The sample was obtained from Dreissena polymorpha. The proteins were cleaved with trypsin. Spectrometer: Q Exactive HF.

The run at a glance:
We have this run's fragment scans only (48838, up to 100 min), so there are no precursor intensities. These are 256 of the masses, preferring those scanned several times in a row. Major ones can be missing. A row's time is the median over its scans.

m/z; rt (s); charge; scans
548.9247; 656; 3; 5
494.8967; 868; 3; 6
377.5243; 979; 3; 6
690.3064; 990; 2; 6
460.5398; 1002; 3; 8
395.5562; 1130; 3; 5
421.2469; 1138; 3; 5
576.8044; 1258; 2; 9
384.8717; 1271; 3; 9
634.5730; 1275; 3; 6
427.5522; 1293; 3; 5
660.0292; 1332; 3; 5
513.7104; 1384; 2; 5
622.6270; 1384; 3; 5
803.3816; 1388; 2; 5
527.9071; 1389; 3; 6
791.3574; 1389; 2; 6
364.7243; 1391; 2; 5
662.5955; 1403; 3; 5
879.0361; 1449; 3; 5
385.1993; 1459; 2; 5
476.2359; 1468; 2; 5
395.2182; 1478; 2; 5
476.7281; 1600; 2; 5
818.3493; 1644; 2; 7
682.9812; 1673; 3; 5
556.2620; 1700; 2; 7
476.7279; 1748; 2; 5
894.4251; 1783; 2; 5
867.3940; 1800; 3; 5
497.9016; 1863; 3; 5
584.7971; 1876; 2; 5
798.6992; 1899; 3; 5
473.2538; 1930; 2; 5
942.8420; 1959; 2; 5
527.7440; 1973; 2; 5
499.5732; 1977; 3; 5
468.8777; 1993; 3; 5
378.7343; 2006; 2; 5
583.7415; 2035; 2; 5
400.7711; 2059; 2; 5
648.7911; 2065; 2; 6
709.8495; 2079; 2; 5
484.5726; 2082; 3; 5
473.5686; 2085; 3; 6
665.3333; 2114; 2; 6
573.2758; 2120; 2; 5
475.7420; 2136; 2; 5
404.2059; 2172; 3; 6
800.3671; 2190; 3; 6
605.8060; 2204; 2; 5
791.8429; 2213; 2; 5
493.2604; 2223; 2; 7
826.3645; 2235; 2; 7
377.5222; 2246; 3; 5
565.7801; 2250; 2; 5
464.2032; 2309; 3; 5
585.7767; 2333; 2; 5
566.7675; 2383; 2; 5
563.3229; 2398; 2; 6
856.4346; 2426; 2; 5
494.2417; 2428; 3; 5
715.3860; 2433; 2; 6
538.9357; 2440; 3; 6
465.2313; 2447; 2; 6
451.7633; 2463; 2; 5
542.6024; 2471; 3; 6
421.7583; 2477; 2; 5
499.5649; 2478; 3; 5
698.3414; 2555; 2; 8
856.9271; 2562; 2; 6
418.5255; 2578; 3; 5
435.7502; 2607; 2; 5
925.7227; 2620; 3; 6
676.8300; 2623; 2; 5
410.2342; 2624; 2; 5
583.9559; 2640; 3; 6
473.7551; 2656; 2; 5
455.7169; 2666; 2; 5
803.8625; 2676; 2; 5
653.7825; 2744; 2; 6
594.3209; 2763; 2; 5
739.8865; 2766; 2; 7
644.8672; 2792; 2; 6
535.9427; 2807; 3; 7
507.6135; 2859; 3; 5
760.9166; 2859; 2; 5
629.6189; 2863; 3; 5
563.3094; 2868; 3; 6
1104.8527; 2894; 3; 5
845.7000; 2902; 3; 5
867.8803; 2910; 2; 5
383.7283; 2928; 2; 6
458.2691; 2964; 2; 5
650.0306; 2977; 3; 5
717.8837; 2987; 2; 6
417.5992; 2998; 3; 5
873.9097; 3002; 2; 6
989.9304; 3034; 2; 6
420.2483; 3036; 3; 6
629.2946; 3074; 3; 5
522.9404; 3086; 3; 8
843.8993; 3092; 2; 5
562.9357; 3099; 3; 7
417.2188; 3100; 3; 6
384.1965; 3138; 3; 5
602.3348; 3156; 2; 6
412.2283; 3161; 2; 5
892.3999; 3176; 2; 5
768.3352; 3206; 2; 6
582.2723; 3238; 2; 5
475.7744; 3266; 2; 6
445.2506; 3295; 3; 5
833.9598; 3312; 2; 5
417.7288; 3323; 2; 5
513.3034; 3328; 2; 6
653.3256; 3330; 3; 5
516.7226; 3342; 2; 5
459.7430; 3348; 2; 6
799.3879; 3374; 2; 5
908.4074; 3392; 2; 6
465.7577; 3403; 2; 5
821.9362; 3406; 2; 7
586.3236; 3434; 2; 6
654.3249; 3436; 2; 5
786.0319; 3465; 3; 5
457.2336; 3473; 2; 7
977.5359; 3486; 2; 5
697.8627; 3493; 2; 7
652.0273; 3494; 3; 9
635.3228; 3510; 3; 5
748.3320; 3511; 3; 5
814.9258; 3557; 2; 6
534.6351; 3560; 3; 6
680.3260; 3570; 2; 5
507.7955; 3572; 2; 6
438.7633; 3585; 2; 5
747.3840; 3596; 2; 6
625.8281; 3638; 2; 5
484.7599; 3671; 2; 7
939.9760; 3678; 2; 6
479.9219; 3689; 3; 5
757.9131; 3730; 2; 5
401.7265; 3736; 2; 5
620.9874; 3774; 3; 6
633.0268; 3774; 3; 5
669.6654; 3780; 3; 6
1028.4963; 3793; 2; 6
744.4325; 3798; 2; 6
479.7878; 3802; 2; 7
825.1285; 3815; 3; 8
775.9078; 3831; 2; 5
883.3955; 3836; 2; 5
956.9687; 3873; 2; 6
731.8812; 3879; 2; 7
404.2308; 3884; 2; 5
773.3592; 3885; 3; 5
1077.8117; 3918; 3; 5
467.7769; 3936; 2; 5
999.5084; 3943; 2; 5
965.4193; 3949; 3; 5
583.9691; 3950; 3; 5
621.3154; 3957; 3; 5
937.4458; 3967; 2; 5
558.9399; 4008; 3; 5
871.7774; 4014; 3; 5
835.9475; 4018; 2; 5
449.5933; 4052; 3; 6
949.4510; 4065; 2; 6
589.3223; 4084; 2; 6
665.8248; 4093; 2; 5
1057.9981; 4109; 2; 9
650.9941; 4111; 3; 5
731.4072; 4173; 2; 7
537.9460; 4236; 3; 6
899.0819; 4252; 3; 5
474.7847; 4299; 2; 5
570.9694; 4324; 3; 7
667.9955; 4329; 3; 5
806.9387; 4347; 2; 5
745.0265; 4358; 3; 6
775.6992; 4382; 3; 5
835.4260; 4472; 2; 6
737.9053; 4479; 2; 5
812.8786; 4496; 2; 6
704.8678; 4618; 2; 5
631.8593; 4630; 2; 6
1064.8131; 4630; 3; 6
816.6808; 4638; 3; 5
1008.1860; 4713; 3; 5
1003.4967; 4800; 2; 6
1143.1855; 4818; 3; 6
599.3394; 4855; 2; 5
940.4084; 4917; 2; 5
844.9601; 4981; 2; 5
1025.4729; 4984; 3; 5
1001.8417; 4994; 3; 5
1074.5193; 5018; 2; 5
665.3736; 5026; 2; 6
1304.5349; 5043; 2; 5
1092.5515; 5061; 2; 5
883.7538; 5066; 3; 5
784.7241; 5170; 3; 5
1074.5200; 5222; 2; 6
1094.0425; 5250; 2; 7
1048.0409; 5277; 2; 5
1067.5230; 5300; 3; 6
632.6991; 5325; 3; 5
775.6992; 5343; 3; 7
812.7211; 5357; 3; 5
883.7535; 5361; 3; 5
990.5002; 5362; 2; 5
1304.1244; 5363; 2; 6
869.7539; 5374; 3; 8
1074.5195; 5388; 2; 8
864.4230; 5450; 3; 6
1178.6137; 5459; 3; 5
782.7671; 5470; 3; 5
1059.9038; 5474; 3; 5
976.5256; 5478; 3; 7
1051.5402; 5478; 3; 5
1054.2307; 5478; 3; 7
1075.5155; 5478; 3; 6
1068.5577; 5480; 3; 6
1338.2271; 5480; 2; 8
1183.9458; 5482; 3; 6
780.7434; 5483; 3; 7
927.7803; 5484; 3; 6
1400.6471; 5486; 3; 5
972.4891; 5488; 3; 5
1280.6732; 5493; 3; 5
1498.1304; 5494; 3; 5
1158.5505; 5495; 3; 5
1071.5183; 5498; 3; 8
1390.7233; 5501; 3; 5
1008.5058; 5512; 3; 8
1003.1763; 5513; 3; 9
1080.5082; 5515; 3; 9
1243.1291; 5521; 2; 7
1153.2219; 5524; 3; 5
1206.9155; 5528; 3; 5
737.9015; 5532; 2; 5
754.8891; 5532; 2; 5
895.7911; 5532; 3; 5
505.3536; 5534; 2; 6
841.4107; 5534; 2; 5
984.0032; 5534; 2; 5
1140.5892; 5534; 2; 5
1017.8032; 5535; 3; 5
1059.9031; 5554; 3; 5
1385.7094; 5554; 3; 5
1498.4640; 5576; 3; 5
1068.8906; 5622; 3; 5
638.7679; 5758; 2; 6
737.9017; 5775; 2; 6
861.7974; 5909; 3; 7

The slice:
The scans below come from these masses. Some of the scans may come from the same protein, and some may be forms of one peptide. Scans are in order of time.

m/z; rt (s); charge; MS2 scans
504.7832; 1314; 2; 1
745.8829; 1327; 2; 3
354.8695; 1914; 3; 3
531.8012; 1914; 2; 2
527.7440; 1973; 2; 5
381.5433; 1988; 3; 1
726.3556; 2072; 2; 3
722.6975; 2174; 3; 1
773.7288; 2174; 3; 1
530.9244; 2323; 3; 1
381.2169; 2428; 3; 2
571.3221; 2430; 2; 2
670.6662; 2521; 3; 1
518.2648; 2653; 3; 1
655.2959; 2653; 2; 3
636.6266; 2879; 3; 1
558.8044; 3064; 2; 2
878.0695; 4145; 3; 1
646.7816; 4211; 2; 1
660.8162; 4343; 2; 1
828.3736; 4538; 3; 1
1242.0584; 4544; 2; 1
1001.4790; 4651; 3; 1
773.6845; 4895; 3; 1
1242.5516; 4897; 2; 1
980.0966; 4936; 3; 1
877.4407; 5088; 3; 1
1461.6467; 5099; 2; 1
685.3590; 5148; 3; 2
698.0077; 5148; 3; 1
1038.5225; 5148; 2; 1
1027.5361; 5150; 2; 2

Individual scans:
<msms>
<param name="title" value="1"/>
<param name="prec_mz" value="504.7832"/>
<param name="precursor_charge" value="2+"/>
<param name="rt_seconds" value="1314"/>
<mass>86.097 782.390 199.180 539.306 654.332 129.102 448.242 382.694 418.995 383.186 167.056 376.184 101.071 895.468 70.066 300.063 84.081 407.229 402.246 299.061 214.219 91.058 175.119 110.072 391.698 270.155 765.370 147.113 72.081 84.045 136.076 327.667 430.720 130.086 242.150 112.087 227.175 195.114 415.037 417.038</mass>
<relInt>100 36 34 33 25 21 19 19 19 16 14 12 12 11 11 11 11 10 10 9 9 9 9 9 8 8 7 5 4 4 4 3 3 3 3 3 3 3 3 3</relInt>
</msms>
Likeliest peptide: ILQDHNIR
P(correct): 99%
Not ruled out: -
Peak assignments:
84.045	immonium Q-NH3
86.097	immonium L/I
101.071	immonium Q
110.072	immonium H
112.087	immonium R-NH3
175.119	y1+
199.180	a2+
227.175	b2+
242.150	int. LQ
270.155	y4++
327.667	y5++
382.694	y6-H2O++
383.186	y6-NH3++
391.698	y6++
402.246	y3+
448.242	y7++
539.306	y4+
654.332	y5+
765.370	y6-NH3+
782.390	y6+
895.468	y7+

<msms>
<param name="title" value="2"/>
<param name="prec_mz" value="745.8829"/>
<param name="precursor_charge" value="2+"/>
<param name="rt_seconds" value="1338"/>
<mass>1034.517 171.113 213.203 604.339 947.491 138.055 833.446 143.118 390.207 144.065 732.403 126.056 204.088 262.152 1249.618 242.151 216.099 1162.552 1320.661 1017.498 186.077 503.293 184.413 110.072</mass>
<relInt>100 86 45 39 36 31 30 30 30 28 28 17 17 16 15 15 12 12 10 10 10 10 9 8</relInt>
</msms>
Likeliest peptide: VAASQSNTQTLQSR
P(correct): 99%
Not ruled out: -
Peak assignments:
143.118	a2+
171.113	b2+
216.099	int. SQ
242.151	b3+
262.152	y2+
390.207	y3+
503.293	y4+
604.339	y5+
732.403	y6+
833.446	y7+
947.491	y8+
1017.498	y9-NH3+
1034.517	y9+
1249.618	y11+
1320.661	y12+

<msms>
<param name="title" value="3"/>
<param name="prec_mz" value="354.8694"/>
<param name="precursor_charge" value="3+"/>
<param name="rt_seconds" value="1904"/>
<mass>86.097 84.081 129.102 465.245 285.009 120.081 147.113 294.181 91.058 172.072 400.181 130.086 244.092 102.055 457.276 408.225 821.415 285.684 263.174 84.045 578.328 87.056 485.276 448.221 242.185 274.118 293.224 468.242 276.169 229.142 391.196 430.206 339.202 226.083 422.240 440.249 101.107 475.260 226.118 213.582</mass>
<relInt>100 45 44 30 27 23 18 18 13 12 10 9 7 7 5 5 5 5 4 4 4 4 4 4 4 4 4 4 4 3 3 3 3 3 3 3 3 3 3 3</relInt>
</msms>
Likeliest peptide: IKNELGNFK
P(correct): 99%
Not ruled out: -
Peak assignments:
84.045	immonium E-H2O
84.081	immonium K-NH3
86.097	immonium L/I
87.056	immonium N
101.107	immonium K
102.055	immonium E
120.081	immonium F
129.102	y1-H2O+
130.086	y1-NH3+
147.113	y1+
172.072	int. GN
226.083	int. NE-H2O
242.185	b2+
244.092	int. NE
276.169	y2-H2O+
294.181	y2+
339.202	b3-NH3+
391.196	y3-NH3+
408.225	y3+
448.221	y4-NH3+
457.276	a4+
465.245	y4+
468.242	b4-NH3+
475.260	y8++
485.276	b4+
578.328	y5+
821.415	y7+

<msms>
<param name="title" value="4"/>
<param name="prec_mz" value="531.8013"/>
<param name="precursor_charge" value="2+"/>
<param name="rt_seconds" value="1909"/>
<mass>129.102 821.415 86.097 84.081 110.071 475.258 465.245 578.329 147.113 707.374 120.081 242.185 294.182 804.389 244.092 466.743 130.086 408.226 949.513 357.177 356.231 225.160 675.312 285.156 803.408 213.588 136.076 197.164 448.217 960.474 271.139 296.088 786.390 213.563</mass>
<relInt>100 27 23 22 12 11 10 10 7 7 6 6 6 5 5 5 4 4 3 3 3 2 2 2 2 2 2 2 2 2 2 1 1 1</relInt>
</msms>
Same neutral mass as scan 3, in a different charge state and at about the same time. The peaks in common include scan 3's b2+, y1+, y2+, y3+, y4+, y5+, y7+ and y8++.
Likeliest peptide: IKNELGNFK
P(correct): 99%
Not ruled out: -
Peak assignments:
84.081	immonium K-NH3
86.097	immonium L/I
120.081	immonium F
129.102	y1-H2O+
130.086	y1-NH3+
147.113	y1+
225.160	b2-NH3+
242.185	b2+
244.092	int. NE
285.156	int. LGN
294.182	y2+
356.231	b3+
357.177	int. NEL
408.226	y3+
448.217	y4-NH3+
465.245	y4+
466.743	y8-NH3++
475.258	y8++
578.329	y5+
707.374	y6+
803.408	y7-H2O+
804.389	y7-NH3+
821.415	y7+
949.513	y8+

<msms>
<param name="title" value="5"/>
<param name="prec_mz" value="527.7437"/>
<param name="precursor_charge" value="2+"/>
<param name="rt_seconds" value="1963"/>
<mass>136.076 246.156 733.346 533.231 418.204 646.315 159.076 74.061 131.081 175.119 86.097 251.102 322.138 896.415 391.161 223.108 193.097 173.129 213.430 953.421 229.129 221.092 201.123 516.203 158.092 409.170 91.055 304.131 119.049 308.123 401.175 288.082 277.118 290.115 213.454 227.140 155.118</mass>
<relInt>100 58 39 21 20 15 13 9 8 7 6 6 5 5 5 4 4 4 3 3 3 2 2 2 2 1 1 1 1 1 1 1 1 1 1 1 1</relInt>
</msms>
Likeliest peptide: TGYSIDGDAR
P(correct): 99%
Not ruled out: -
Peak assignments:
74.061	a1+
86.097	immonium L/I
131.081	a2+
136.076	immonium Y
158.092	y1-NH3+
159.076	b2+
173.129	int. SI-CO
175.119	y1+
193.097	int. GY-CO
201.123	int. SI
221.092	int. GY
223.108	int. YS-CO
229.129	y2-NH3+
246.156	y2+
251.102	int. YS
288.082	int. DGD
290.115	int. GYS-H2O
304.131	b3-H2O+
308.123	int. GYS
322.138	b3+
391.161	b4-H2O+
401.175	y4-NH3+
409.170	b4+
418.204	y4+
516.203	y5-NH3+
533.231	y5+
646.315	y6+
733.346	y7+
896.415	y8+

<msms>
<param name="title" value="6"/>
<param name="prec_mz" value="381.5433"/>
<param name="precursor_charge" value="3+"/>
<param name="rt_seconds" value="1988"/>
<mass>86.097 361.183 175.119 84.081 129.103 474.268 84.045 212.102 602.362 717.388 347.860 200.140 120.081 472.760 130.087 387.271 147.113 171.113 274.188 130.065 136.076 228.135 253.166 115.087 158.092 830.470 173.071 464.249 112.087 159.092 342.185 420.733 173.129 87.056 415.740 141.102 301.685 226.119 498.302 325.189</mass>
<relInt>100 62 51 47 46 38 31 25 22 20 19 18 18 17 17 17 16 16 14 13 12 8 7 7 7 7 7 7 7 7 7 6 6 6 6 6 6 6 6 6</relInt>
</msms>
Likeliest peptide: TPNLDKLGER
P(correct): 99%
Not ruled out: -
Peak assignments:
84.045	immonium E-H2O
84.081	immonium K-NH3
86.097	immonium L/I
87.056	immonium N
112.087	immonium R-NH3
158.092	y1-NH3+
171.113	a2+
175.119	y1+
200.140	int. NL-CO
212.102	int. PN
228.135	int. NL
301.685	y5++
325.189	int. PNL
347.860	y9+++
361.183	y3+
415.740	y7++
464.249	y8-NH3++
472.760	y8++
474.268	y4+
602.362	y5+
717.388	y6+
830.470	y7+

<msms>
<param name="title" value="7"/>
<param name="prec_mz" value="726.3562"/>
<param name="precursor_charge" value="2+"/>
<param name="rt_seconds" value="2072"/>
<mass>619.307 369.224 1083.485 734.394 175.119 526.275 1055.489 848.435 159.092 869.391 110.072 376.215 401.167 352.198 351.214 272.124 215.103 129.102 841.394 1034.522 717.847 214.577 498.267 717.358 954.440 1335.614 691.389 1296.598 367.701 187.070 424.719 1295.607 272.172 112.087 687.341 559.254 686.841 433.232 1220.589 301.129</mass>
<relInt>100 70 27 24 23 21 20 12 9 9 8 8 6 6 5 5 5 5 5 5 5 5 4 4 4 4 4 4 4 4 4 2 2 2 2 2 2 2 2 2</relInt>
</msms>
Likeliest peptide: VDGEWNPREPPR
P(correct): 99%
Not ruled out: -
Peak assignments:
112.087	immonium R-NH3
159.092	immonium W
175.119	y1+
187.070	int. GE
215.103	b2+
272.124	b3+
272.172	y2+
301.129	int. WN
351.214	y3-H2O+
352.198	y3-NH3+
367.701	y6-NH3++
369.224	y3+
376.215	y6++
401.167	b4+
424.719	y7-NH3++
433.232	y7++
498.267	y4+
526.275	y8++
619.307	y10++
717.847	precursor-NH3++
734.394	y6-NH3+
848.435	y7-NH3+
954.440	b8+
1034.522	y8-NH3+
1055.489	a9+
1083.485	b9+
1220.589	y10-NH3+
1335.614	y11-NH3+

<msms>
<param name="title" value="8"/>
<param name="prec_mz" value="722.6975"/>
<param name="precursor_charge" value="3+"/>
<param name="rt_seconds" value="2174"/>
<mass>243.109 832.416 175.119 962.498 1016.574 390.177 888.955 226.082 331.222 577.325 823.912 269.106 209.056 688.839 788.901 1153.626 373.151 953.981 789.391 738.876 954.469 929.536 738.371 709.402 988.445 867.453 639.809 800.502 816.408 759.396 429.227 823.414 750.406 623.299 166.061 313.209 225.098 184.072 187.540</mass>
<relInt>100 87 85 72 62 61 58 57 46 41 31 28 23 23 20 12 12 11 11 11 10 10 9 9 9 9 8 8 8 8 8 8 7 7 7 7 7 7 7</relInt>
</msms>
Likeliest peptide: NQFISTVVSVHHNGAEDRR
P(correct): 99%
Not ruled out: -
Peak assignments:
175.119	y1+
225.098	b2-H2O+
226.082	b2-NH3+
243.109	b2+
313.209	y2-H2O+
331.222	y2+
373.151	b3-NH3+
390.177	b3+
429.227	y3-NH3+
688.839	y12++
738.371	y13++
738.876	y13++ iso1
788.901	y14++
823.414	y15-H2O++
823.912	y15-NH3++
832.416	y15++
888.955	y16++
953.981	y17-NH3++
954.469	y8+
962.498	y17++

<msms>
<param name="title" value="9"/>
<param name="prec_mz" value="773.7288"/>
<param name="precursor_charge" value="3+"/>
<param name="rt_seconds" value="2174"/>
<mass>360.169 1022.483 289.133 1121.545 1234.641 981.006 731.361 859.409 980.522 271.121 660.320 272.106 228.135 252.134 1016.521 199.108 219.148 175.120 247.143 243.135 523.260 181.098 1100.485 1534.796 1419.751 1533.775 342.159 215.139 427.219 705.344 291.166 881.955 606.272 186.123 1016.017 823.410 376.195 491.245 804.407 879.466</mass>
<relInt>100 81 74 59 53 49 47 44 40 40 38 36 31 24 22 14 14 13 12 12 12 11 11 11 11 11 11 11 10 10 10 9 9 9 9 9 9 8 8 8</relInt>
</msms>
Likeliest peptide: C(+57.02)KAPTVENGKLVYQAHFNSR
P(correct): 99%
Not ruled out: -
Peak assignments:
175.120	y1+
181.098	int. PT-H2O
186.123	int. GK
199.108	int. PT
271.121	b2-H2O+
272.106	b2-NH3+
289.133	b2+
342.159	b3-H2O+
360.169	b3+
376.195	y3+
427.219	int. PTVE
523.260	y4+
660.320	y5+
731.361	y6+
823.410	y14-NH3++
859.409	y7+
980.522	y17++
1016.017	y18++
1022.483	y8+
1121.545	y9+
1234.641	y10+
1419.751	y12+
1533.775	y13+

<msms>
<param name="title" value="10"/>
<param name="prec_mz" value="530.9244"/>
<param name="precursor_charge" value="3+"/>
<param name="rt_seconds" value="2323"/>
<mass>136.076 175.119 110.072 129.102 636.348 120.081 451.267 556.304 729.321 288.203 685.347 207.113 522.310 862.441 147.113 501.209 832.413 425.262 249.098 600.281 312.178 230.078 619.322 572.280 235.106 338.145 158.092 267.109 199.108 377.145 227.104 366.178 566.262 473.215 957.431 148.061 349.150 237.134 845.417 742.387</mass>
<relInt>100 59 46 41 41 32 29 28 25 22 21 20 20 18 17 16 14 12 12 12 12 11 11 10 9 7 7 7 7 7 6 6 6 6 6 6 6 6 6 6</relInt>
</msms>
Likeliest peptide: YAEHVEPENAYIR
P(correct): 99%
Not ruled out: -
Peak assignments:
110.072	immonium H
136.076	immonium Y
158.092	y1-NH3+
175.119	y1+
199.108	int. EP-CO
207.113	a2+
227.104	int. EP
235.106	b2+
237.134	int. HV
249.098	int. EH-H2O
267.109	int. EH
288.203	y2+
338.145	int. AEH
349.150	int. NAY
366.178	int. EHV
451.267	y3+
473.215	a4+
501.209	b4+
572.280	a5+
600.281	b5+
619.322	y5-NH3+
636.348	y5+
729.321	b6+
845.417	y7-NH3+
862.441	y7+
Likely also present: NDFEMIHR [z=2] - b2+ 230.078, y2+ 312.178, b3+ 377.145, y3+ 425.262, y4+ 556.304, y5+ 685.347, y6+ 832.413

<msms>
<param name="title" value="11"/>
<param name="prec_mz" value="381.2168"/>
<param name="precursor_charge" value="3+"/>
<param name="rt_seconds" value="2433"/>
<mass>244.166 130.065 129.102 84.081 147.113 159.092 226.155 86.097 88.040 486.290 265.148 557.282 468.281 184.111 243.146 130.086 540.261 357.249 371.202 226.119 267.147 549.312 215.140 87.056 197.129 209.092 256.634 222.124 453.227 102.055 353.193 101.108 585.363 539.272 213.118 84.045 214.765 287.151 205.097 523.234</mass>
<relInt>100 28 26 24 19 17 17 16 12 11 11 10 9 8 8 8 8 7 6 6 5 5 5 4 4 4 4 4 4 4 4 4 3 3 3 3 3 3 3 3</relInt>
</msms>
Likeliest peptide: NKQWVEIPK
P(correct): 99%
Not ruled out: -
Peak assignments:
84.045	immonium E-H2O
84.081	immonium K-NH3
86.097	immonium L/I
87.056	a1+
101.108	immonium K
102.055	immonium E
129.102	y1-H2O+
130.086	y1-NH3+
147.113	y1+
159.092	immonium W
226.119	b2-NH3+
226.155	y2-H2O+
243.146	b2+
244.166	y2+
353.193	b3-H2O+
357.249	y3+
371.202	b3+
468.281	y4-H2O+
486.290	y4+
539.272	b4-H2O+
540.261	b4-NH3+
557.282	b4+
585.363	y5+

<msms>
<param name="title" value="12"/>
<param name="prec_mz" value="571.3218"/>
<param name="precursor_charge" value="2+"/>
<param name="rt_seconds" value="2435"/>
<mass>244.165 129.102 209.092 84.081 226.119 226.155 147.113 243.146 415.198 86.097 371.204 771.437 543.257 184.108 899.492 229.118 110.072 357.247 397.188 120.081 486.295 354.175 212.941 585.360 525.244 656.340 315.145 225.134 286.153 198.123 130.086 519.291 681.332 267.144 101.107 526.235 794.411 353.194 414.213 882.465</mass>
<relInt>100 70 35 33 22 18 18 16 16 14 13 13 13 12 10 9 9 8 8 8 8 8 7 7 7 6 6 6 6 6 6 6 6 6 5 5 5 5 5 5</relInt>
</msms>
Same neutral mass as scan 11, at another charge and at about the same time. Recurring here: that scan's b2+, b3+, y1+, y2+, y3+, y4+ and y5+.
Likeliest peptide: NKQWVEIPK
P(correct): 99%
Not ruled out: -
Peak assignments:
84.081	immonium K-NH3
86.097	immonium L/I
101.107	immonium K
129.102	y1-H2O+
130.086	y1-NH3+
147.113	y1+
225.134	b2-H2O+
226.119	b2-NH3+
226.155	y2-H2O+
229.118	int. VE
243.146	b2+
244.165	y2+
286.153	int. WV
315.145	int. QW
353.194	b3-H2O+
354.175	b3-NH3+
357.247	y3+
371.204	b3+
397.188	int. WVE-H2O
414.213	int. QWV
415.198	int. WVE
486.295	y4+
543.257	int. QWVE
585.360	y5+
656.340	b5+
771.437	y6+
882.465	y7-NH3+
899.492	y7+

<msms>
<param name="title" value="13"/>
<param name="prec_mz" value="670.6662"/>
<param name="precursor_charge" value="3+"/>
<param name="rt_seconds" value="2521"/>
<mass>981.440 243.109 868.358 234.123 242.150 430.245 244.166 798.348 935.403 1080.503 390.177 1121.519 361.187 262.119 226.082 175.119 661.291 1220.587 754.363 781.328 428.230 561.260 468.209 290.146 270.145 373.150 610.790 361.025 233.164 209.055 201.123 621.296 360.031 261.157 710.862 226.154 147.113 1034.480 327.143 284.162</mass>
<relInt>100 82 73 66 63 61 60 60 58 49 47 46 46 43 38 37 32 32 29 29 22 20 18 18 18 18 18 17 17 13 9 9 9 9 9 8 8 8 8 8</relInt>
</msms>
Against scan 8, the neutral mass is about 156.09 Da lighter. Recurring here: that scan's b2+, b3+ and y1+. Moved by the same mass, divided by the ion's charge: that scan's y12++ to 610.790 (y11++ here), y14++ to 710.862 (y13++ here), y15++ to 754.363 (y14++ here).
Likeliest peptide: NQFISTVVSVHHNGAEDR
P(correct): 99%
Not ruled out: -
Peak assignments:
175.119	y1+
201.123	int. IS
226.082	b2-NH3+
243.109	b2+
290.146	y2+
373.150	b3-NH3+
390.177	b3+
468.209	y8++
561.260	y10++
610.790	y11++
661.291	y6+
710.862	y13++
754.363	y14++
781.328	y7-NH3+
798.348	y7+
935.403	y8+
1034.480	y9+
1121.519	y10+
1220.587	y11+
Likely also present: NFVLSC(+57.02)SSQSGR [z=2] - b2+ 262.119, b3+ 361.187, y6+ 621.296, y8+ 868.358, y9+ 981.440

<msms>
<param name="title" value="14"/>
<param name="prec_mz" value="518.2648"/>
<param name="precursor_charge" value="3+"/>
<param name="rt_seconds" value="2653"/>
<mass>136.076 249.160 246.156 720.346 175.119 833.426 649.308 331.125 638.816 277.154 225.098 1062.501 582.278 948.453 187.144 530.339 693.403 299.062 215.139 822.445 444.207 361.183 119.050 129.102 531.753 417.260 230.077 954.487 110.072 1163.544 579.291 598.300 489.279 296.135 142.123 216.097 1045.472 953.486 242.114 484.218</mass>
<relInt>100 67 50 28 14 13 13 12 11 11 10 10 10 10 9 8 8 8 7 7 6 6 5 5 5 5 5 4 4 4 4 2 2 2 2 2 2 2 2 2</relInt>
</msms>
Likeliest peptide: YILTNDLAC(+57.02)KDAR
P(correct): 99%
Not ruled out: -
Peak assignments:
136.076	immonium Y
175.119	y1+
187.144	int. LT-CO
215.139	int. LT
216.097	int. TN
230.077	int. ND
246.156	y2+
249.160	a2+
277.154	b2+
331.125	int. TND
361.183	y3+
444.207	int. LTND
489.279	y4+
531.753	y9++
582.278	y10++
638.816	y11++
649.308	y5+
948.453	y8+
1045.472	y9-NH3+
1062.501	y9+
1163.544	y10+

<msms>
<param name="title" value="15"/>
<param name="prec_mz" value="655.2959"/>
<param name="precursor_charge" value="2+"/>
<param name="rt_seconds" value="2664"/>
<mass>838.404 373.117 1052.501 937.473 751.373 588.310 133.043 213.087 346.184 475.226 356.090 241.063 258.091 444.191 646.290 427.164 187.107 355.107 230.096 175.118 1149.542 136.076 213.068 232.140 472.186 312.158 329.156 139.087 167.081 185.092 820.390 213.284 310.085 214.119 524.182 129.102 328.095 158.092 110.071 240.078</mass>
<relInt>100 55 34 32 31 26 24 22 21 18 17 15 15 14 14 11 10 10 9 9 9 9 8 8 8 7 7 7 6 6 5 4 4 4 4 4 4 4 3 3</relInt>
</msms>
Likeliest peptide: C(+57.02)PDVSYIENGR
P(correct): 99%
Not ruled out: -
Peak assignments:
133.043	a1+
136.076	immonium Y
158.092	y1-NH3+
175.118	y1+
185.092	int. PD-CO
187.107	int. VS
213.087	int. PD
230.096	a2+
232.140	y2+
240.078	b2-H2O+
258.091	b2+
312.158	int. PDV
329.156	y3-NH3+
346.184	y3+
355.107	b3-H2O+
373.117	b3+
444.191	a4+
472.186	b4+
475.226	y4+
588.310	y5+
646.290	precursor-H2O++
751.373	y6+
820.390	y7-H2O+
838.404	y7+
937.473	y8+
1052.501	y9+

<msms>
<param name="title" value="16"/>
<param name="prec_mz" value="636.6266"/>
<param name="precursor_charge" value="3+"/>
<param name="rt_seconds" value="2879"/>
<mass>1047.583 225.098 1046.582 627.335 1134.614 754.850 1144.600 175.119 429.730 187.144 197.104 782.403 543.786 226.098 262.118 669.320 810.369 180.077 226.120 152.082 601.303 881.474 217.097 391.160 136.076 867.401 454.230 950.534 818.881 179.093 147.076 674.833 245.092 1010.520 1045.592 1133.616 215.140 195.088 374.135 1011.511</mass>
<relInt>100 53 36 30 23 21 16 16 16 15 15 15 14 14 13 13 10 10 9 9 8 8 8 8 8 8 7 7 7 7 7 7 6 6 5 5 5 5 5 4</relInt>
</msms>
Likeliest peptide: SSPQC(+57.02)FDLDNNLEGRR
P(correct): 99%
Not ruled out: -
Peak assignments:
147.076	a2+
175.119	y1+
429.730	y7++
543.786	y9++
601.303	y10++
674.833	y11++
754.850	y12++
810.369	y13-NH3++
818.881	y13++
867.401	y14++

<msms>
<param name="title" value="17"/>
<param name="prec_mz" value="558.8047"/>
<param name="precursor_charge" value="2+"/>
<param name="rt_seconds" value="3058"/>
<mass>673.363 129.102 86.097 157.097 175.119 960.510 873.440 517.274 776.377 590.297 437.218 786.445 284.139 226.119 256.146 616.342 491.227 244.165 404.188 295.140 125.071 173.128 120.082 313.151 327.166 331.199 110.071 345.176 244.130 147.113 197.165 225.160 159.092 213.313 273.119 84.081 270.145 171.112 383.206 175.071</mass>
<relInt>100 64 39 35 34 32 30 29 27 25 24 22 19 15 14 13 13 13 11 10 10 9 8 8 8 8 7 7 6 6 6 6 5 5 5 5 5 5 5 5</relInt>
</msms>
Likeliest peptide: GVSSLGVLNDR
P(correct): 99%
Not ruled out: -
Peak assignments:
86.097	immonium L/I
129.102	a2+
157.097	b2+
171.112	int. LG
175.071	int. SS
175.119	y1+
226.119	b3-H2O+
244.130	b3+
273.119	y2-NH3+
313.151	b4-H2O+
345.176	int. SSLG
404.188	y3+
517.274	y4+
616.342	y5+
673.363	y6+
786.445	y7+
960.510	y9+

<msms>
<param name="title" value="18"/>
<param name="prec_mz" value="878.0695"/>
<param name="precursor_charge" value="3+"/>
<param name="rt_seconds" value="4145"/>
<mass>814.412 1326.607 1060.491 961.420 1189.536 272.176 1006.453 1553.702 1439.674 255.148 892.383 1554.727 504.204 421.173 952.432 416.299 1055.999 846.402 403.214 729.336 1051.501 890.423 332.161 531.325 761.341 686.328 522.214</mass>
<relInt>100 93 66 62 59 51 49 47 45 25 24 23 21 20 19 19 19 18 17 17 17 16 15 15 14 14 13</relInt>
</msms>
Likeliest peptide: TGFDTVYASHNLHEVTMYYPMR
P(correct): 99%
Not ruled out: -
Peak assignments:
332.161	int. VTM
403.214	y3+
421.173	b4+
504.204	b5-H2O+
522.214	b5+
729.336	y5+
952.432	b17++
961.420	y7+
1006.453	y16++
1055.999	y17++
1060.491	y8+
1189.536	y9+
1326.607	y10+
1439.674	y11+
1553.702	y12+
1554.727	b14-H2O+

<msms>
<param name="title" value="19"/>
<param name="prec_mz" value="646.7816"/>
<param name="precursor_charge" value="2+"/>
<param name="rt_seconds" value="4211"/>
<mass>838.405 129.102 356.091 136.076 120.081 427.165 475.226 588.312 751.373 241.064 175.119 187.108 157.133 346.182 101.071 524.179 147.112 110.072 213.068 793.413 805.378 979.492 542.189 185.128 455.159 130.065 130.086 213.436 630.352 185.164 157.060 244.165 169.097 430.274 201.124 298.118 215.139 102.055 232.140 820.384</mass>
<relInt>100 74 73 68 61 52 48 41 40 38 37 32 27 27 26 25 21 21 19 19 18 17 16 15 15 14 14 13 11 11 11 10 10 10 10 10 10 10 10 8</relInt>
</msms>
Relative to scan 15, the neutral mass is about 17.03 Da lighter. The peaks in common include that scan's y1+, y2+, y3+, y4+, y5+, y6+ and y7+. Moved by the same mass: that scan's b2+ to 241.064, b3+ to 356.091, b4+ to 455.159.
Likeliest peptide: C(+39.99)PDVSYIENGR
P(correct): 75%
Not ruled out: -
Peak assignments:
102.055	immonium E
136.076	immonium Y
169.097	int. VS-H2O
175.119	y1+
187.108	int. VS
213.068	a2+
232.140	y2+
241.064	b2+
346.182	y3+
356.091	b3+
427.165	a4+
455.159	b4+
475.226	y4+
524.179	b5-H2O+
542.189	b5+
588.312	y5+
751.373	y6+
838.405	y7+

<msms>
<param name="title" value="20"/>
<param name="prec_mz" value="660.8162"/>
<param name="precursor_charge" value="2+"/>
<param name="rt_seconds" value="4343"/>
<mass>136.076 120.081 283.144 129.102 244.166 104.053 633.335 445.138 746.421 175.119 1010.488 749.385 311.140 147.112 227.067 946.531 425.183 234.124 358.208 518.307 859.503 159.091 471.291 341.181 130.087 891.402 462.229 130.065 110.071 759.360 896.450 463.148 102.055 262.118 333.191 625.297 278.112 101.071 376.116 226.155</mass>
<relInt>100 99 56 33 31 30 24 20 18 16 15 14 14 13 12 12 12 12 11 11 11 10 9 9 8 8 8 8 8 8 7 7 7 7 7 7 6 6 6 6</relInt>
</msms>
Likeliest peptide: FYNFYDLNPK
P(correct): 99%
Not ruled out: -
Peak assignments:
120.081	immonium F
129.102	y1-H2O+
130.087	y1-NH3+
136.076	immonium Y
147.112	y1+
226.155	y2-H2O+
234.124	int. NF-CO
244.166	y2+
262.118	int. NF
278.112	int. YN
283.144	a2+
311.140	b2+
341.181	y3-NH3+
358.208	y3+
425.183	b3+
471.291	y4+
749.385	y6+
896.450	y7+
1010.488	y8+

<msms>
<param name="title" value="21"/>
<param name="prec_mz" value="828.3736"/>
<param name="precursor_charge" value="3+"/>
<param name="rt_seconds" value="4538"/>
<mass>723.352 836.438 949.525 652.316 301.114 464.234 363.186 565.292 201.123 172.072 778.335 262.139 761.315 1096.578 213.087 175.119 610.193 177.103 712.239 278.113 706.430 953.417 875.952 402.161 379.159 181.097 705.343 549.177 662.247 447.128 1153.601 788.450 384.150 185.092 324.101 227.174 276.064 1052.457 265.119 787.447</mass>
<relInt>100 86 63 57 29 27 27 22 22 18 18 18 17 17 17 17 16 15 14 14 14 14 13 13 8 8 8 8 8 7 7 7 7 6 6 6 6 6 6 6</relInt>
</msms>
Likeliest peptide: NGETYNVYC(+57.02)DNGFLLASTTTDK
P(correct): 99%
Not ruled out: -
Peak assignments:
172.072	b2+
227.174	int. LL
262.139	y2+
265.119	int. TY
276.064	int. C(+57.02)D
278.113	int. YN
301.114	b3+
324.101	int. YC(+57.02)
363.186	y3+
379.159	int. TYN
384.150	b4-H2O+
402.161	b4+
447.128	int. C(+57.02)DNG
464.234	y4+
565.292	y5+
652.316	y6+
662.247	b6-NH3+
705.343	y7-H2O+
723.352	y7+
761.315	b7-NH3+
778.335	b7+
836.438	y8+
949.525	y9+
1096.578	y10+
1153.601	y11+

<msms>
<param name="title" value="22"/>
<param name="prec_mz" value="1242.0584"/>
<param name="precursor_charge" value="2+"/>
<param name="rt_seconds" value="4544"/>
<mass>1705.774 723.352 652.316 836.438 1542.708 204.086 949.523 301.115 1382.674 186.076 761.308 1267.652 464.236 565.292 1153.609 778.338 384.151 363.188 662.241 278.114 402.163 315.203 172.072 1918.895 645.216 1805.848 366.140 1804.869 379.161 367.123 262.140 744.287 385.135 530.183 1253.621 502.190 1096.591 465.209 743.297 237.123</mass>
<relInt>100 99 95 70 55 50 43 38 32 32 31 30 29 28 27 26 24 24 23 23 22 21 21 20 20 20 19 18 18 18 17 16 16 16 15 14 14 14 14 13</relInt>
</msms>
Same neutral mass as scan 21, in a different charge state and at about the same time. The peaks in common include scan 21's y4+, y5+, y6+, y7+, y8+, y9+, y10+ and y11+.
Likeliest peptide: NGETYNVYC(+57.02)DNGFLLASTTTDK
P(correct): 99%
Not ruled out: -
Peak assignments:
172.072	b2+
262.140	y2+
278.114	int. YN
301.115	b3+
363.188	y3+
379.161	int. TYN
384.151	b4-H2O+
385.135	b4-NH3+
402.163	b4+
464.236	y4+
565.292	y5+
652.316	y6+
662.241	b6-NH3+
723.352	y7+
761.308	b7-NH3+
778.338	b7+
836.438	y8+
949.523	y9+
1096.591	y10+
1153.609	y11+
1267.652	y12+
1382.674	y13+
1542.708	y14+
1705.774	y15+
1918.895	y17+

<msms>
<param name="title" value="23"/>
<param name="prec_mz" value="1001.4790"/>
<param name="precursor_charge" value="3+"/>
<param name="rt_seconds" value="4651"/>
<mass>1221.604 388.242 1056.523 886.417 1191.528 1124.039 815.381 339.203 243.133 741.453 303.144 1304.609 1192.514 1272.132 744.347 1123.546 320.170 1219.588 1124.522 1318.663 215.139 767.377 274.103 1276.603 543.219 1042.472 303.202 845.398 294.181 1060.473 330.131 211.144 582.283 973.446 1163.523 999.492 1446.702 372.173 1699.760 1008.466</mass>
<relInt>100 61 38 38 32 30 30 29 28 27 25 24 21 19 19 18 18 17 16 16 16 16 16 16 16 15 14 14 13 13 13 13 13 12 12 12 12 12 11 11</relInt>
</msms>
Likeliest peptide: DGTWTPVTLQC(+57.02)TELTC(+57.02)GALNPPSN(+0.98)GRR
P(correct): 60%
Not ruled out: -
Peak assignments:
274.103	b3+
388.242	y3+
543.219	b5-H2O+
767.377	y7-NH3+
1123.546	y20++
1124.039	y20++ iso1
1221.604	y22++
1272.132	y23++

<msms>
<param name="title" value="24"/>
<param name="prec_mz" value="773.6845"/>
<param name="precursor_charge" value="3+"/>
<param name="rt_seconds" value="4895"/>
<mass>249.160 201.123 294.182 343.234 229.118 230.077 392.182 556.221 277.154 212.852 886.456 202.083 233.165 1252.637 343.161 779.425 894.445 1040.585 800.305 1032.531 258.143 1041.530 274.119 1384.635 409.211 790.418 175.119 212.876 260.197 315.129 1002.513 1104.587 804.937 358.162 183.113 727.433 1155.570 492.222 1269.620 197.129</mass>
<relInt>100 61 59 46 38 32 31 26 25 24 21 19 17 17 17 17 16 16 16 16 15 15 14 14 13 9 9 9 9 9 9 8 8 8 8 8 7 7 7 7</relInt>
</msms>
Likeliest peptide: YLDLEDWDNNFDEKLDFK
P(correct): 99%
Not ruled out: -
Peak assignments:
249.160	a2+
277.154	b2+
294.182	y2+
358.162	int. DLE
392.182	b3+
409.211	y3+
779.425	y6+
894.445	y7+
1041.530	y8+
1155.570	y9+
1269.620	y10+
1384.635	y11+

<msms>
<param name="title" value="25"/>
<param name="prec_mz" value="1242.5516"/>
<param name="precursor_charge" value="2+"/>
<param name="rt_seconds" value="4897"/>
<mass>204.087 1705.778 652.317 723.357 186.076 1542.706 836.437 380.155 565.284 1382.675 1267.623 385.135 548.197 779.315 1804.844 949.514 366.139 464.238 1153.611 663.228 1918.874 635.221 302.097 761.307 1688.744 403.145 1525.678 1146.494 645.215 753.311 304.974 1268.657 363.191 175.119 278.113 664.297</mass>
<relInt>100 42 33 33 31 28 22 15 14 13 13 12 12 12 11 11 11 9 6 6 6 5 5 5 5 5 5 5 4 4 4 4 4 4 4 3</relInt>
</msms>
Compared with scan 22, the neutral mass is about 0.99 Da heavier. Shared peaks include scan 22's y7+, y8+, y9+, y11+, y13+, y14+, y15+ and y17+. Moved by the same mass: scan 22's b3+ to 302.097, b4+ to 403.145, b7+ to 779.315.
Likeliest peptide: N(+0.98)GETYNVYC(+57.02)DNGFLLASTTTDK
P(correct): 98%
Not ruled out: -
Peak assignments:
278.113	int. YN
302.097	b3+
363.191	y3+
385.135	b4-H2O+
403.145	b4+
464.238	y4+
548.197	b5-H2O+
565.284	y5+
652.317	y6+
663.228	b6-NH3+
723.357	y7+
761.307	b7-H2O+
779.315	b7+
836.437	y8+
949.514	y9+
1153.611	y11+
1382.675	y13+
1525.678	y14-NH3+
1542.706	y14+
1688.744	y15-NH3+
1705.778	y15+
1804.844	y16+
1918.874	y17+

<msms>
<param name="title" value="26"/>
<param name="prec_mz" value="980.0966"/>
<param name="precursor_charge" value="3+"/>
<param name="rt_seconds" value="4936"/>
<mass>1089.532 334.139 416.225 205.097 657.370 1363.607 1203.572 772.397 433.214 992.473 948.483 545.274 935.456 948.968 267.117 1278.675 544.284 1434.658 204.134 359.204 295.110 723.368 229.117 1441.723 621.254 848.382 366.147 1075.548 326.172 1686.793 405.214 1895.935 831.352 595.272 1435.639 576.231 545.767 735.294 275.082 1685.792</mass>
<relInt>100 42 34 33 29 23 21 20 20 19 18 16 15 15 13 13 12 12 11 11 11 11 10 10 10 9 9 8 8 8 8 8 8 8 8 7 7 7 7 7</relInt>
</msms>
Likeliest peptide: LDDNYNIGSFAM(+15.99)FAC(+57.02)NPGYDLQGPSR
P(correct): 99%
Not ruled out: -
Peak assignments:
229.117	b2+
267.117	int. M(+15.99)F-CO
275.082	int. C(+57.02)N
295.110	int. M(+15.99)F
359.204	y3+
366.147	int. FAM(+15.99)
405.214	int. IGSF
416.225	y4+
544.284	y5+
545.274	y10++
621.254	b5+
657.370	y6+
735.294	b6+
772.397	y7+
831.352	b7-NH3+
848.382	b7+
935.456	y8+
992.473	y9+
1089.532	y10+
1203.572	y11+
1363.607	y12+
1434.658	y13+

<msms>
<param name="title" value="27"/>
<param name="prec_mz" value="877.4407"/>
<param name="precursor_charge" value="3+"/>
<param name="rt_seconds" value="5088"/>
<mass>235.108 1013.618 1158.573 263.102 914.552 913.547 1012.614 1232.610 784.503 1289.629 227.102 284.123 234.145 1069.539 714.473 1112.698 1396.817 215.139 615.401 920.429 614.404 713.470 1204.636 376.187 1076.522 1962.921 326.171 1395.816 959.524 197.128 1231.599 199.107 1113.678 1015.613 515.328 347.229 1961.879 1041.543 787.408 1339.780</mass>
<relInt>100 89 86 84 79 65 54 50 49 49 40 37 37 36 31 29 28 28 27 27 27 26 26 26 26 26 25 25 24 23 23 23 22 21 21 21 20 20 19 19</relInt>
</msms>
Likeliest peptide: DFLTPVAWYEDREVQGFEVISK as its M+2 isotope
P(correct): 60%
Not ruled out: -
Peak assignments:
215.139	y4-NH3++
234.145	y2+
235.108	a2+
263.102	b2+
347.229	y3+
376.187	b3+

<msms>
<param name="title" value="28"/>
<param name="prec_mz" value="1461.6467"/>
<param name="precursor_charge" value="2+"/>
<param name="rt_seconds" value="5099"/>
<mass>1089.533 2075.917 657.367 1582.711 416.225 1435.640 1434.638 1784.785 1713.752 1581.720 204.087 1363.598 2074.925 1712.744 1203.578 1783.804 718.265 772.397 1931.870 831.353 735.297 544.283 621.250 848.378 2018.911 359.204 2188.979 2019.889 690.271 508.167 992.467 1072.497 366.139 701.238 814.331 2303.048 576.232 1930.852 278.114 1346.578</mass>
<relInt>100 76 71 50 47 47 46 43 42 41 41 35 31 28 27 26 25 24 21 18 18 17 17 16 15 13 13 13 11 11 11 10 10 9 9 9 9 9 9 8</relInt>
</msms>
Compared with scan 26, the neutral mass is about 15.99 Da lighter. The peaks in common include scan 26's y5+, y6+, y7+, y9+, y10+, y11+, y12+ and y13+.
Likeliest peptide: LDDNYNIGSFAMFAC(+57.02)NPGYDLQGPSR
P(correct): 99%
Not ruled out: -
Peak assignments:
278.114	int. NY
359.204	y3+
416.225	y4+
508.167	int. DDNY
544.283	y5+
621.250	b5+
657.367	y6+
718.265	b6-NH3+
735.297	b6+
772.397	y7+
831.353	b7-NH3+
848.378	b7+
992.467	y9+
1072.497	y10-NH3+
1089.533	y10+
1203.578	y11+
1346.578	y12-NH3+
1363.598	y12+
1434.638	y13+
1435.640	y13+ iso1
1581.720	y14+
1582.711	y14+ iso1
1712.744	y15+
1713.752	y15+ iso1
1783.804	y16+
1930.852	y17+
2074.925	y19+
2075.917	y19+ iso1

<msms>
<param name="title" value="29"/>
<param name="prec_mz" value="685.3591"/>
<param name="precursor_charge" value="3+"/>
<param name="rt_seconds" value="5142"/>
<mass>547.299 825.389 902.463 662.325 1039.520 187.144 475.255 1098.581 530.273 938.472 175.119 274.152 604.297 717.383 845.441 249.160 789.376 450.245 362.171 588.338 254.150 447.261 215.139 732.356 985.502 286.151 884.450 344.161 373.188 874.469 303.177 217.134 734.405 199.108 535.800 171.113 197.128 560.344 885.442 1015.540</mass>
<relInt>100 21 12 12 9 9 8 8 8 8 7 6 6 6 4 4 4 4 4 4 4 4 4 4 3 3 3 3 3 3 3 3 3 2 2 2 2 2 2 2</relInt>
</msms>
Likeliest peptide: IPTYLEQGLTLYDPFQR
P(correct): 95%
Not ruled out: -
Peak assignments:
171.113	int. GL
175.119	y1+
187.144	int. LT-CO
197.128	int. LT-H2O
199.108	int. PT
215.139	int. LT
274.152	y4++
286.151	y2-NH3+
303.177	y2+
344.161	int. PTY-H2O
362.171	int. PTY
373.188	int. PFQ
447.261	a4+
450.245	y3+
475.255	b4+
530.273	y4-NH3+
547.299	y4+
560.344	a5+
588.338	b5+
604.297	int. PTYLE
662.325	y5+
717.383	b6+
732.356	int. PTYLEQ
825.389	y6+
845.441	b7+
874.469	a8+
884.450	b8-H2O+
885.442	b8-NH3+
902.463	b8+
938.472	y7+
1015.540	b9+
1039.520	y8+
1098.581	b10-H2O+

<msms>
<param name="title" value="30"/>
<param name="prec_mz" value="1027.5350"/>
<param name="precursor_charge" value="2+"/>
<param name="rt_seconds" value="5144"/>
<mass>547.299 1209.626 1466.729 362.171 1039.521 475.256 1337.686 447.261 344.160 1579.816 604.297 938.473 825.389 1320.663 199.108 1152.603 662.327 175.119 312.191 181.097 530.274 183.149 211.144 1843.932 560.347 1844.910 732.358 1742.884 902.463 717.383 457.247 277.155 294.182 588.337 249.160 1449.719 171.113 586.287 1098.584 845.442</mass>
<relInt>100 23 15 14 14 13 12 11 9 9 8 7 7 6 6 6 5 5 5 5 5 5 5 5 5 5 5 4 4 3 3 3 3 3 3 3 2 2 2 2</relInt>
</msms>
Same neutral mass as scan 29, in a different charge state and at about the same time. The peaks in common include scan 29's b7+, b8+, y1+, y4+, y5+, y6+, y7+ and y8+.
Likeliest peptide: IPTYLEQGLTLYDPFQR
P(correct): 99%
Not ruled out: -
Peak assignments:
171.113	int. GL
175.119	y1+
181.097	int. PT-H2O
183.149	a2+
199.108	int. PT
211.144	b2+
249.160	int. YL-CO
277.155	int. YL
294.182	b3-H2O+
312.191	b3+
344.160	int. PTY-H2O
362.171	int. PTY
447.261	a4+
457.247	b4-H2O+
475.256	b4+
530.274	y4-NH3+
547.299	y4+
560.347	a5+
588.337	b5+
604.297	int. PTYLE
662.327	y5+
717.383	b6+
732.358	int. PTYLEQ
825.389	y6+
845.442	b7+
902.463	b8+
938.473	y7+
1039.521	y8+
1098.584	b10-H2O+
1152.603	y9+
1209.626	y10+
1320.663	y11-NH3+
1337.686	y11+
1466.729	y12+
1579.816	y13+
1742.884	y14+
1843.932	y15+

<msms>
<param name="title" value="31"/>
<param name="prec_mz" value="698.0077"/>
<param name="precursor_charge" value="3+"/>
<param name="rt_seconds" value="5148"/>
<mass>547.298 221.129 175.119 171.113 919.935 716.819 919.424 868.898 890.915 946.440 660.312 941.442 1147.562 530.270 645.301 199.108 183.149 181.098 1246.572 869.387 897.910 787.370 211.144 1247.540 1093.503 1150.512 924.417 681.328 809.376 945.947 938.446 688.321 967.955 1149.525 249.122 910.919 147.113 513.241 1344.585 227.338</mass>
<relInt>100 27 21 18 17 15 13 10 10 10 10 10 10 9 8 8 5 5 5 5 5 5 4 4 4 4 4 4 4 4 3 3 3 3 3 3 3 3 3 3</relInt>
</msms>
Likeliest peptide: IPTYLEQGLTLYDPFQR with a calcium ion in place of two protons (+37.947 Da) (unlocalised)
P(correct): 40%
Not ruled out: -
Peak assignments:
171.113	int. GL
175.119	y1+
181.098	int. PT-H2O
183.149	a2+
199.108	int. PT
211.144	b2+
530.270	y4-NH3+
547.298	y4+
660.312	y16+++
688.321	y11++
809.376	y13++
890.915	y14++
941.442	y15++

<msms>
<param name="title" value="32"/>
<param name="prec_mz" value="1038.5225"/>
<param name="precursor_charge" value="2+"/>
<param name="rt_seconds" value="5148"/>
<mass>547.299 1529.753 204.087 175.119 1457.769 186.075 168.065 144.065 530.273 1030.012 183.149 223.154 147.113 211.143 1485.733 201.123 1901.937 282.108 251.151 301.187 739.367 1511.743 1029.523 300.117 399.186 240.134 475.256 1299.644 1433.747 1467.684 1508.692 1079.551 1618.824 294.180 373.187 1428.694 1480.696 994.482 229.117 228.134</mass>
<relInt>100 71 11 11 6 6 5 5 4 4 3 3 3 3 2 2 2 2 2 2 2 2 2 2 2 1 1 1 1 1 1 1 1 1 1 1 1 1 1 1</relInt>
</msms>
Likeliest peptide: IPTYLEQGLTLYDPFQR with a sodium ion in place of a proton (+21.982 Da) (unlocalised)
P(correct): 40%
Not ruled out: -
Peak assignments:
175.119	y1+
183.149	a2+
211.143	b2+
294.180	b3-H2O+
373.187	int. PFQ
475.256	b4+
530.273	y4-NH3+
547.299	y4+
739.367	b6+
1029.523	precursor-H2O++
1030.012	precursor-NH3++
1511.743	b13-H2O+
1529.753	b13+
1901.937	b16+

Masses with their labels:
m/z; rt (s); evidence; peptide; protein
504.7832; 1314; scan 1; ILQDHNIR; Sulfatase N-terminal domain-containing protein (A0A9D4RDG2)
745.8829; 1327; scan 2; VAASQSNTQTLQSR; C1q domain-containing protein (A0A9D4DLV8)
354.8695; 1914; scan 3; IKNELGNFK; Sushi, von Willebrand factor type A, EGF and pentraxin domain-containing protein 1 (A0A9D4J685)
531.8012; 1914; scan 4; IKNELGNFK; Sushi, von Willebrand factor type A, EGF and pentraxin domain-containing protein 1 (A0A9D4J685)
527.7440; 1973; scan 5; TGYSIDGDAR; Sushi, von Willebrand factor type A, EGF and pentraxin domain-containing protein 1 (A0A9D4J685)
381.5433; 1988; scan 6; TPNLDKLGER; Sulfatase N-terminal domain-containing protein (A0A9D4RDG2)
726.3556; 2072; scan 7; VDGEWNPREPPR; Sushi, von Willebrand factor type A, EGF and pentraxin domain-containing protein 1 (A0A9D4J685)
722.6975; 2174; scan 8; NQFISTVVSVHHNGAEDRR; Dermatopontin (A0A9D3YH99)
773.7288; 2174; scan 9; C(+57.02)KAPTVENGKLVYQAHFNSR; Sushi, von Willebrand factor type A, EGF and pentraxin domain-containing protein 1 (A0A9D4J685)
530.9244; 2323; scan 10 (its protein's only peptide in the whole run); YAEHVEPENAYIR; hydroxyacylglutathione hydrolase (A0A9D4HKM3) (rests on one peptide)
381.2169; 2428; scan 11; NKQWVEIPK; Sushi, von Willebrand factor type A, EGF and pentraxin domain-containing protein 1 (A0A9D4J685)
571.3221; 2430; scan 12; NKQWVEIPK; Sushi, von Willebrand factor type A, EGF and pentraxin domain-containing protein 1 (A0A9D4J685)
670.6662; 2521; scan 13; NQFISTVVSVHHNGAEDR; Dermatopontin (A0A9D3YH99)
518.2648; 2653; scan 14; YILTNDLAC(+57.02)KDAR; Sushi, von Willebrand factor type A, EGF and pentraxin domain-containing protein 1 (A0A9D4J685)
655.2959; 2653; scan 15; C(+57.02)PDVSYIENGR; a variant or close relative of Sushi, von Willebrand factor type A, EGF and pentraxin domain-containing protein 1 (A0A9D4J685)
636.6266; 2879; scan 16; SSPQC(+57.02)FDLDNNLEGRR; Sulfatase N-terminal domain-containing protein (A0A9D4RDG2)
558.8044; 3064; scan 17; GVSSLGVLNDR; Sushi, von Willebrand factor type A, EGF and pentraxin domain-containing protein 1 (A0A9D4J685)
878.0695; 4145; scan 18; TGFDTVYASHNLHEVTMYYPMR; Sulfatase N-terminal domain-containing protein (A0A9D4RDG2)
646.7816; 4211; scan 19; C(+39.99)PDVSYIENGR (uncertain); a variant or close relative of Sushi, von Willebrand factor type A, EGF and pentraxin domain-containing protein 1 (A0A9D4J685), if the peptide is right
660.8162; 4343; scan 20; FYNFYDLNPK; Kindlin-2 N-terminal domain-containing protein (A0A9D4LAJ9)
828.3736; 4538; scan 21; NGETYNVYC(+57.02)DNGFLLASTTTDK; Sushi, von Willebrand factor type A, EGF and pentraxin domain-containing protein 1 (A0A9D4J685)
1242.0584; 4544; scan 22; NGETYNVYC(+57.02)DNGFLLASTTTDK; Sushi, von Willebrand factor type A, EGF and pentraxin domain-containing protein 1 (A0A9D4J685)
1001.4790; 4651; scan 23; DGTWTPVTLQC(+57.02)TELTC(+57.02)GALNPPSN(+0.98)GRR (uncertain); Sushi, von Willebrand factor type A, EGF and pentraxin domain-containing protein 1 (A0A9D4J685), if the peptide is right
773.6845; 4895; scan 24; YLDLEDWDNNFDEKLDFK; Dermatopontin (A0A9D3YH99)
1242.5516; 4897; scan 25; N(+0.98)GETYNVYC(+57.02)DNGFLLASTTTDK; Sushi, von Willebrand factor type A, EGF and pentraxin domain-containing protein 1 (A0A9D4J685)
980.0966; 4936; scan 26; LDDNYNIGSFAM(+15.99)FAC(+57.02)NPGYDLQGPSR; Sushi, von Willebrand factor type A, EGF and pentraxin domain-containing protein 1 (A0A9D4J685)
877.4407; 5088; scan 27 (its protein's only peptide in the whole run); DFLTPVAWYEDREVQGFEVISK as its M+2 isotope (uncertain); Homogentisate 1,2-dioxygenase (A0A9D4CKA8), if the peptide is right (rests on one peptide)
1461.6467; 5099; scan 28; LDDNYNIGSFAMFAC(+57.02)NPGYDLQGPSR; Sushi, von Willebrand factor type A, EGF and pentraxin domain-containing protein 1 (A0A9D4J685)
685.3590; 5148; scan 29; IPTYLEQGLTLYDPFQR; a variant or close relative of Sushi, von Willebrand factor type A, EGF and pentraxin domain-containing protein 1 (A0A9D4J685)
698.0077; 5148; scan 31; IPTYLEQGLTLYDPFQR plus a calcium ion in place of two protons (+37.947 Da), site not determined (only a guess); a variant or close relative of Sushi, von Willebrand factor type A, EGF and pentraxin domain-containing protein 1 (A0A9D4J685), if the peptide is right
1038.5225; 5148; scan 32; IPTYLEQGLTLYDPFQR, carrying a sodium ion in place of a proton (+21.982 Da) at an undetermined site (only a guess); a variant or close relative of Sushi, von Willebrand factor type A, EGF and pentraxin domain-containing protein 1 (A0A9D4J685), if the peptide is right
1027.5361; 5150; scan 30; IPTYLEQGLTLYDPFQR; a variant or close relative of Sushi, von Willebrand factor type A, EGF and pentraxin domain-containing protein 1 (A0A9D4J685)

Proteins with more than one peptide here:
- Scans 1, 6, 16 and 18: 4 peptides of Sulfatase N-terminal domain-containing protein (DPMN_027439, A0A9D4RDG2). These scans cover residues 47-56, 110-117, 357-378 and 498-513 of its 518 residues.
- Scans 3, 4, 5, 7, 9, 11, 12, 14, 15, 17, 21, 22, 25, 26, 28, 29 and 30: 11 peptides of Sushi, von Willebrand factor type A, EGF and pentraxin domain-containing protein 1 (DPMN_153624, A0A9D4J685) or of its close relatives. Scans 19, 23, 31 and 32 may belong here too.
- Scans 8, 13 and 24: 3 peptides of Dermatopontin (DPMN_074221, A0A9D3YH99). These scans cover residues 20-37 and 42-60 of its 183 residues.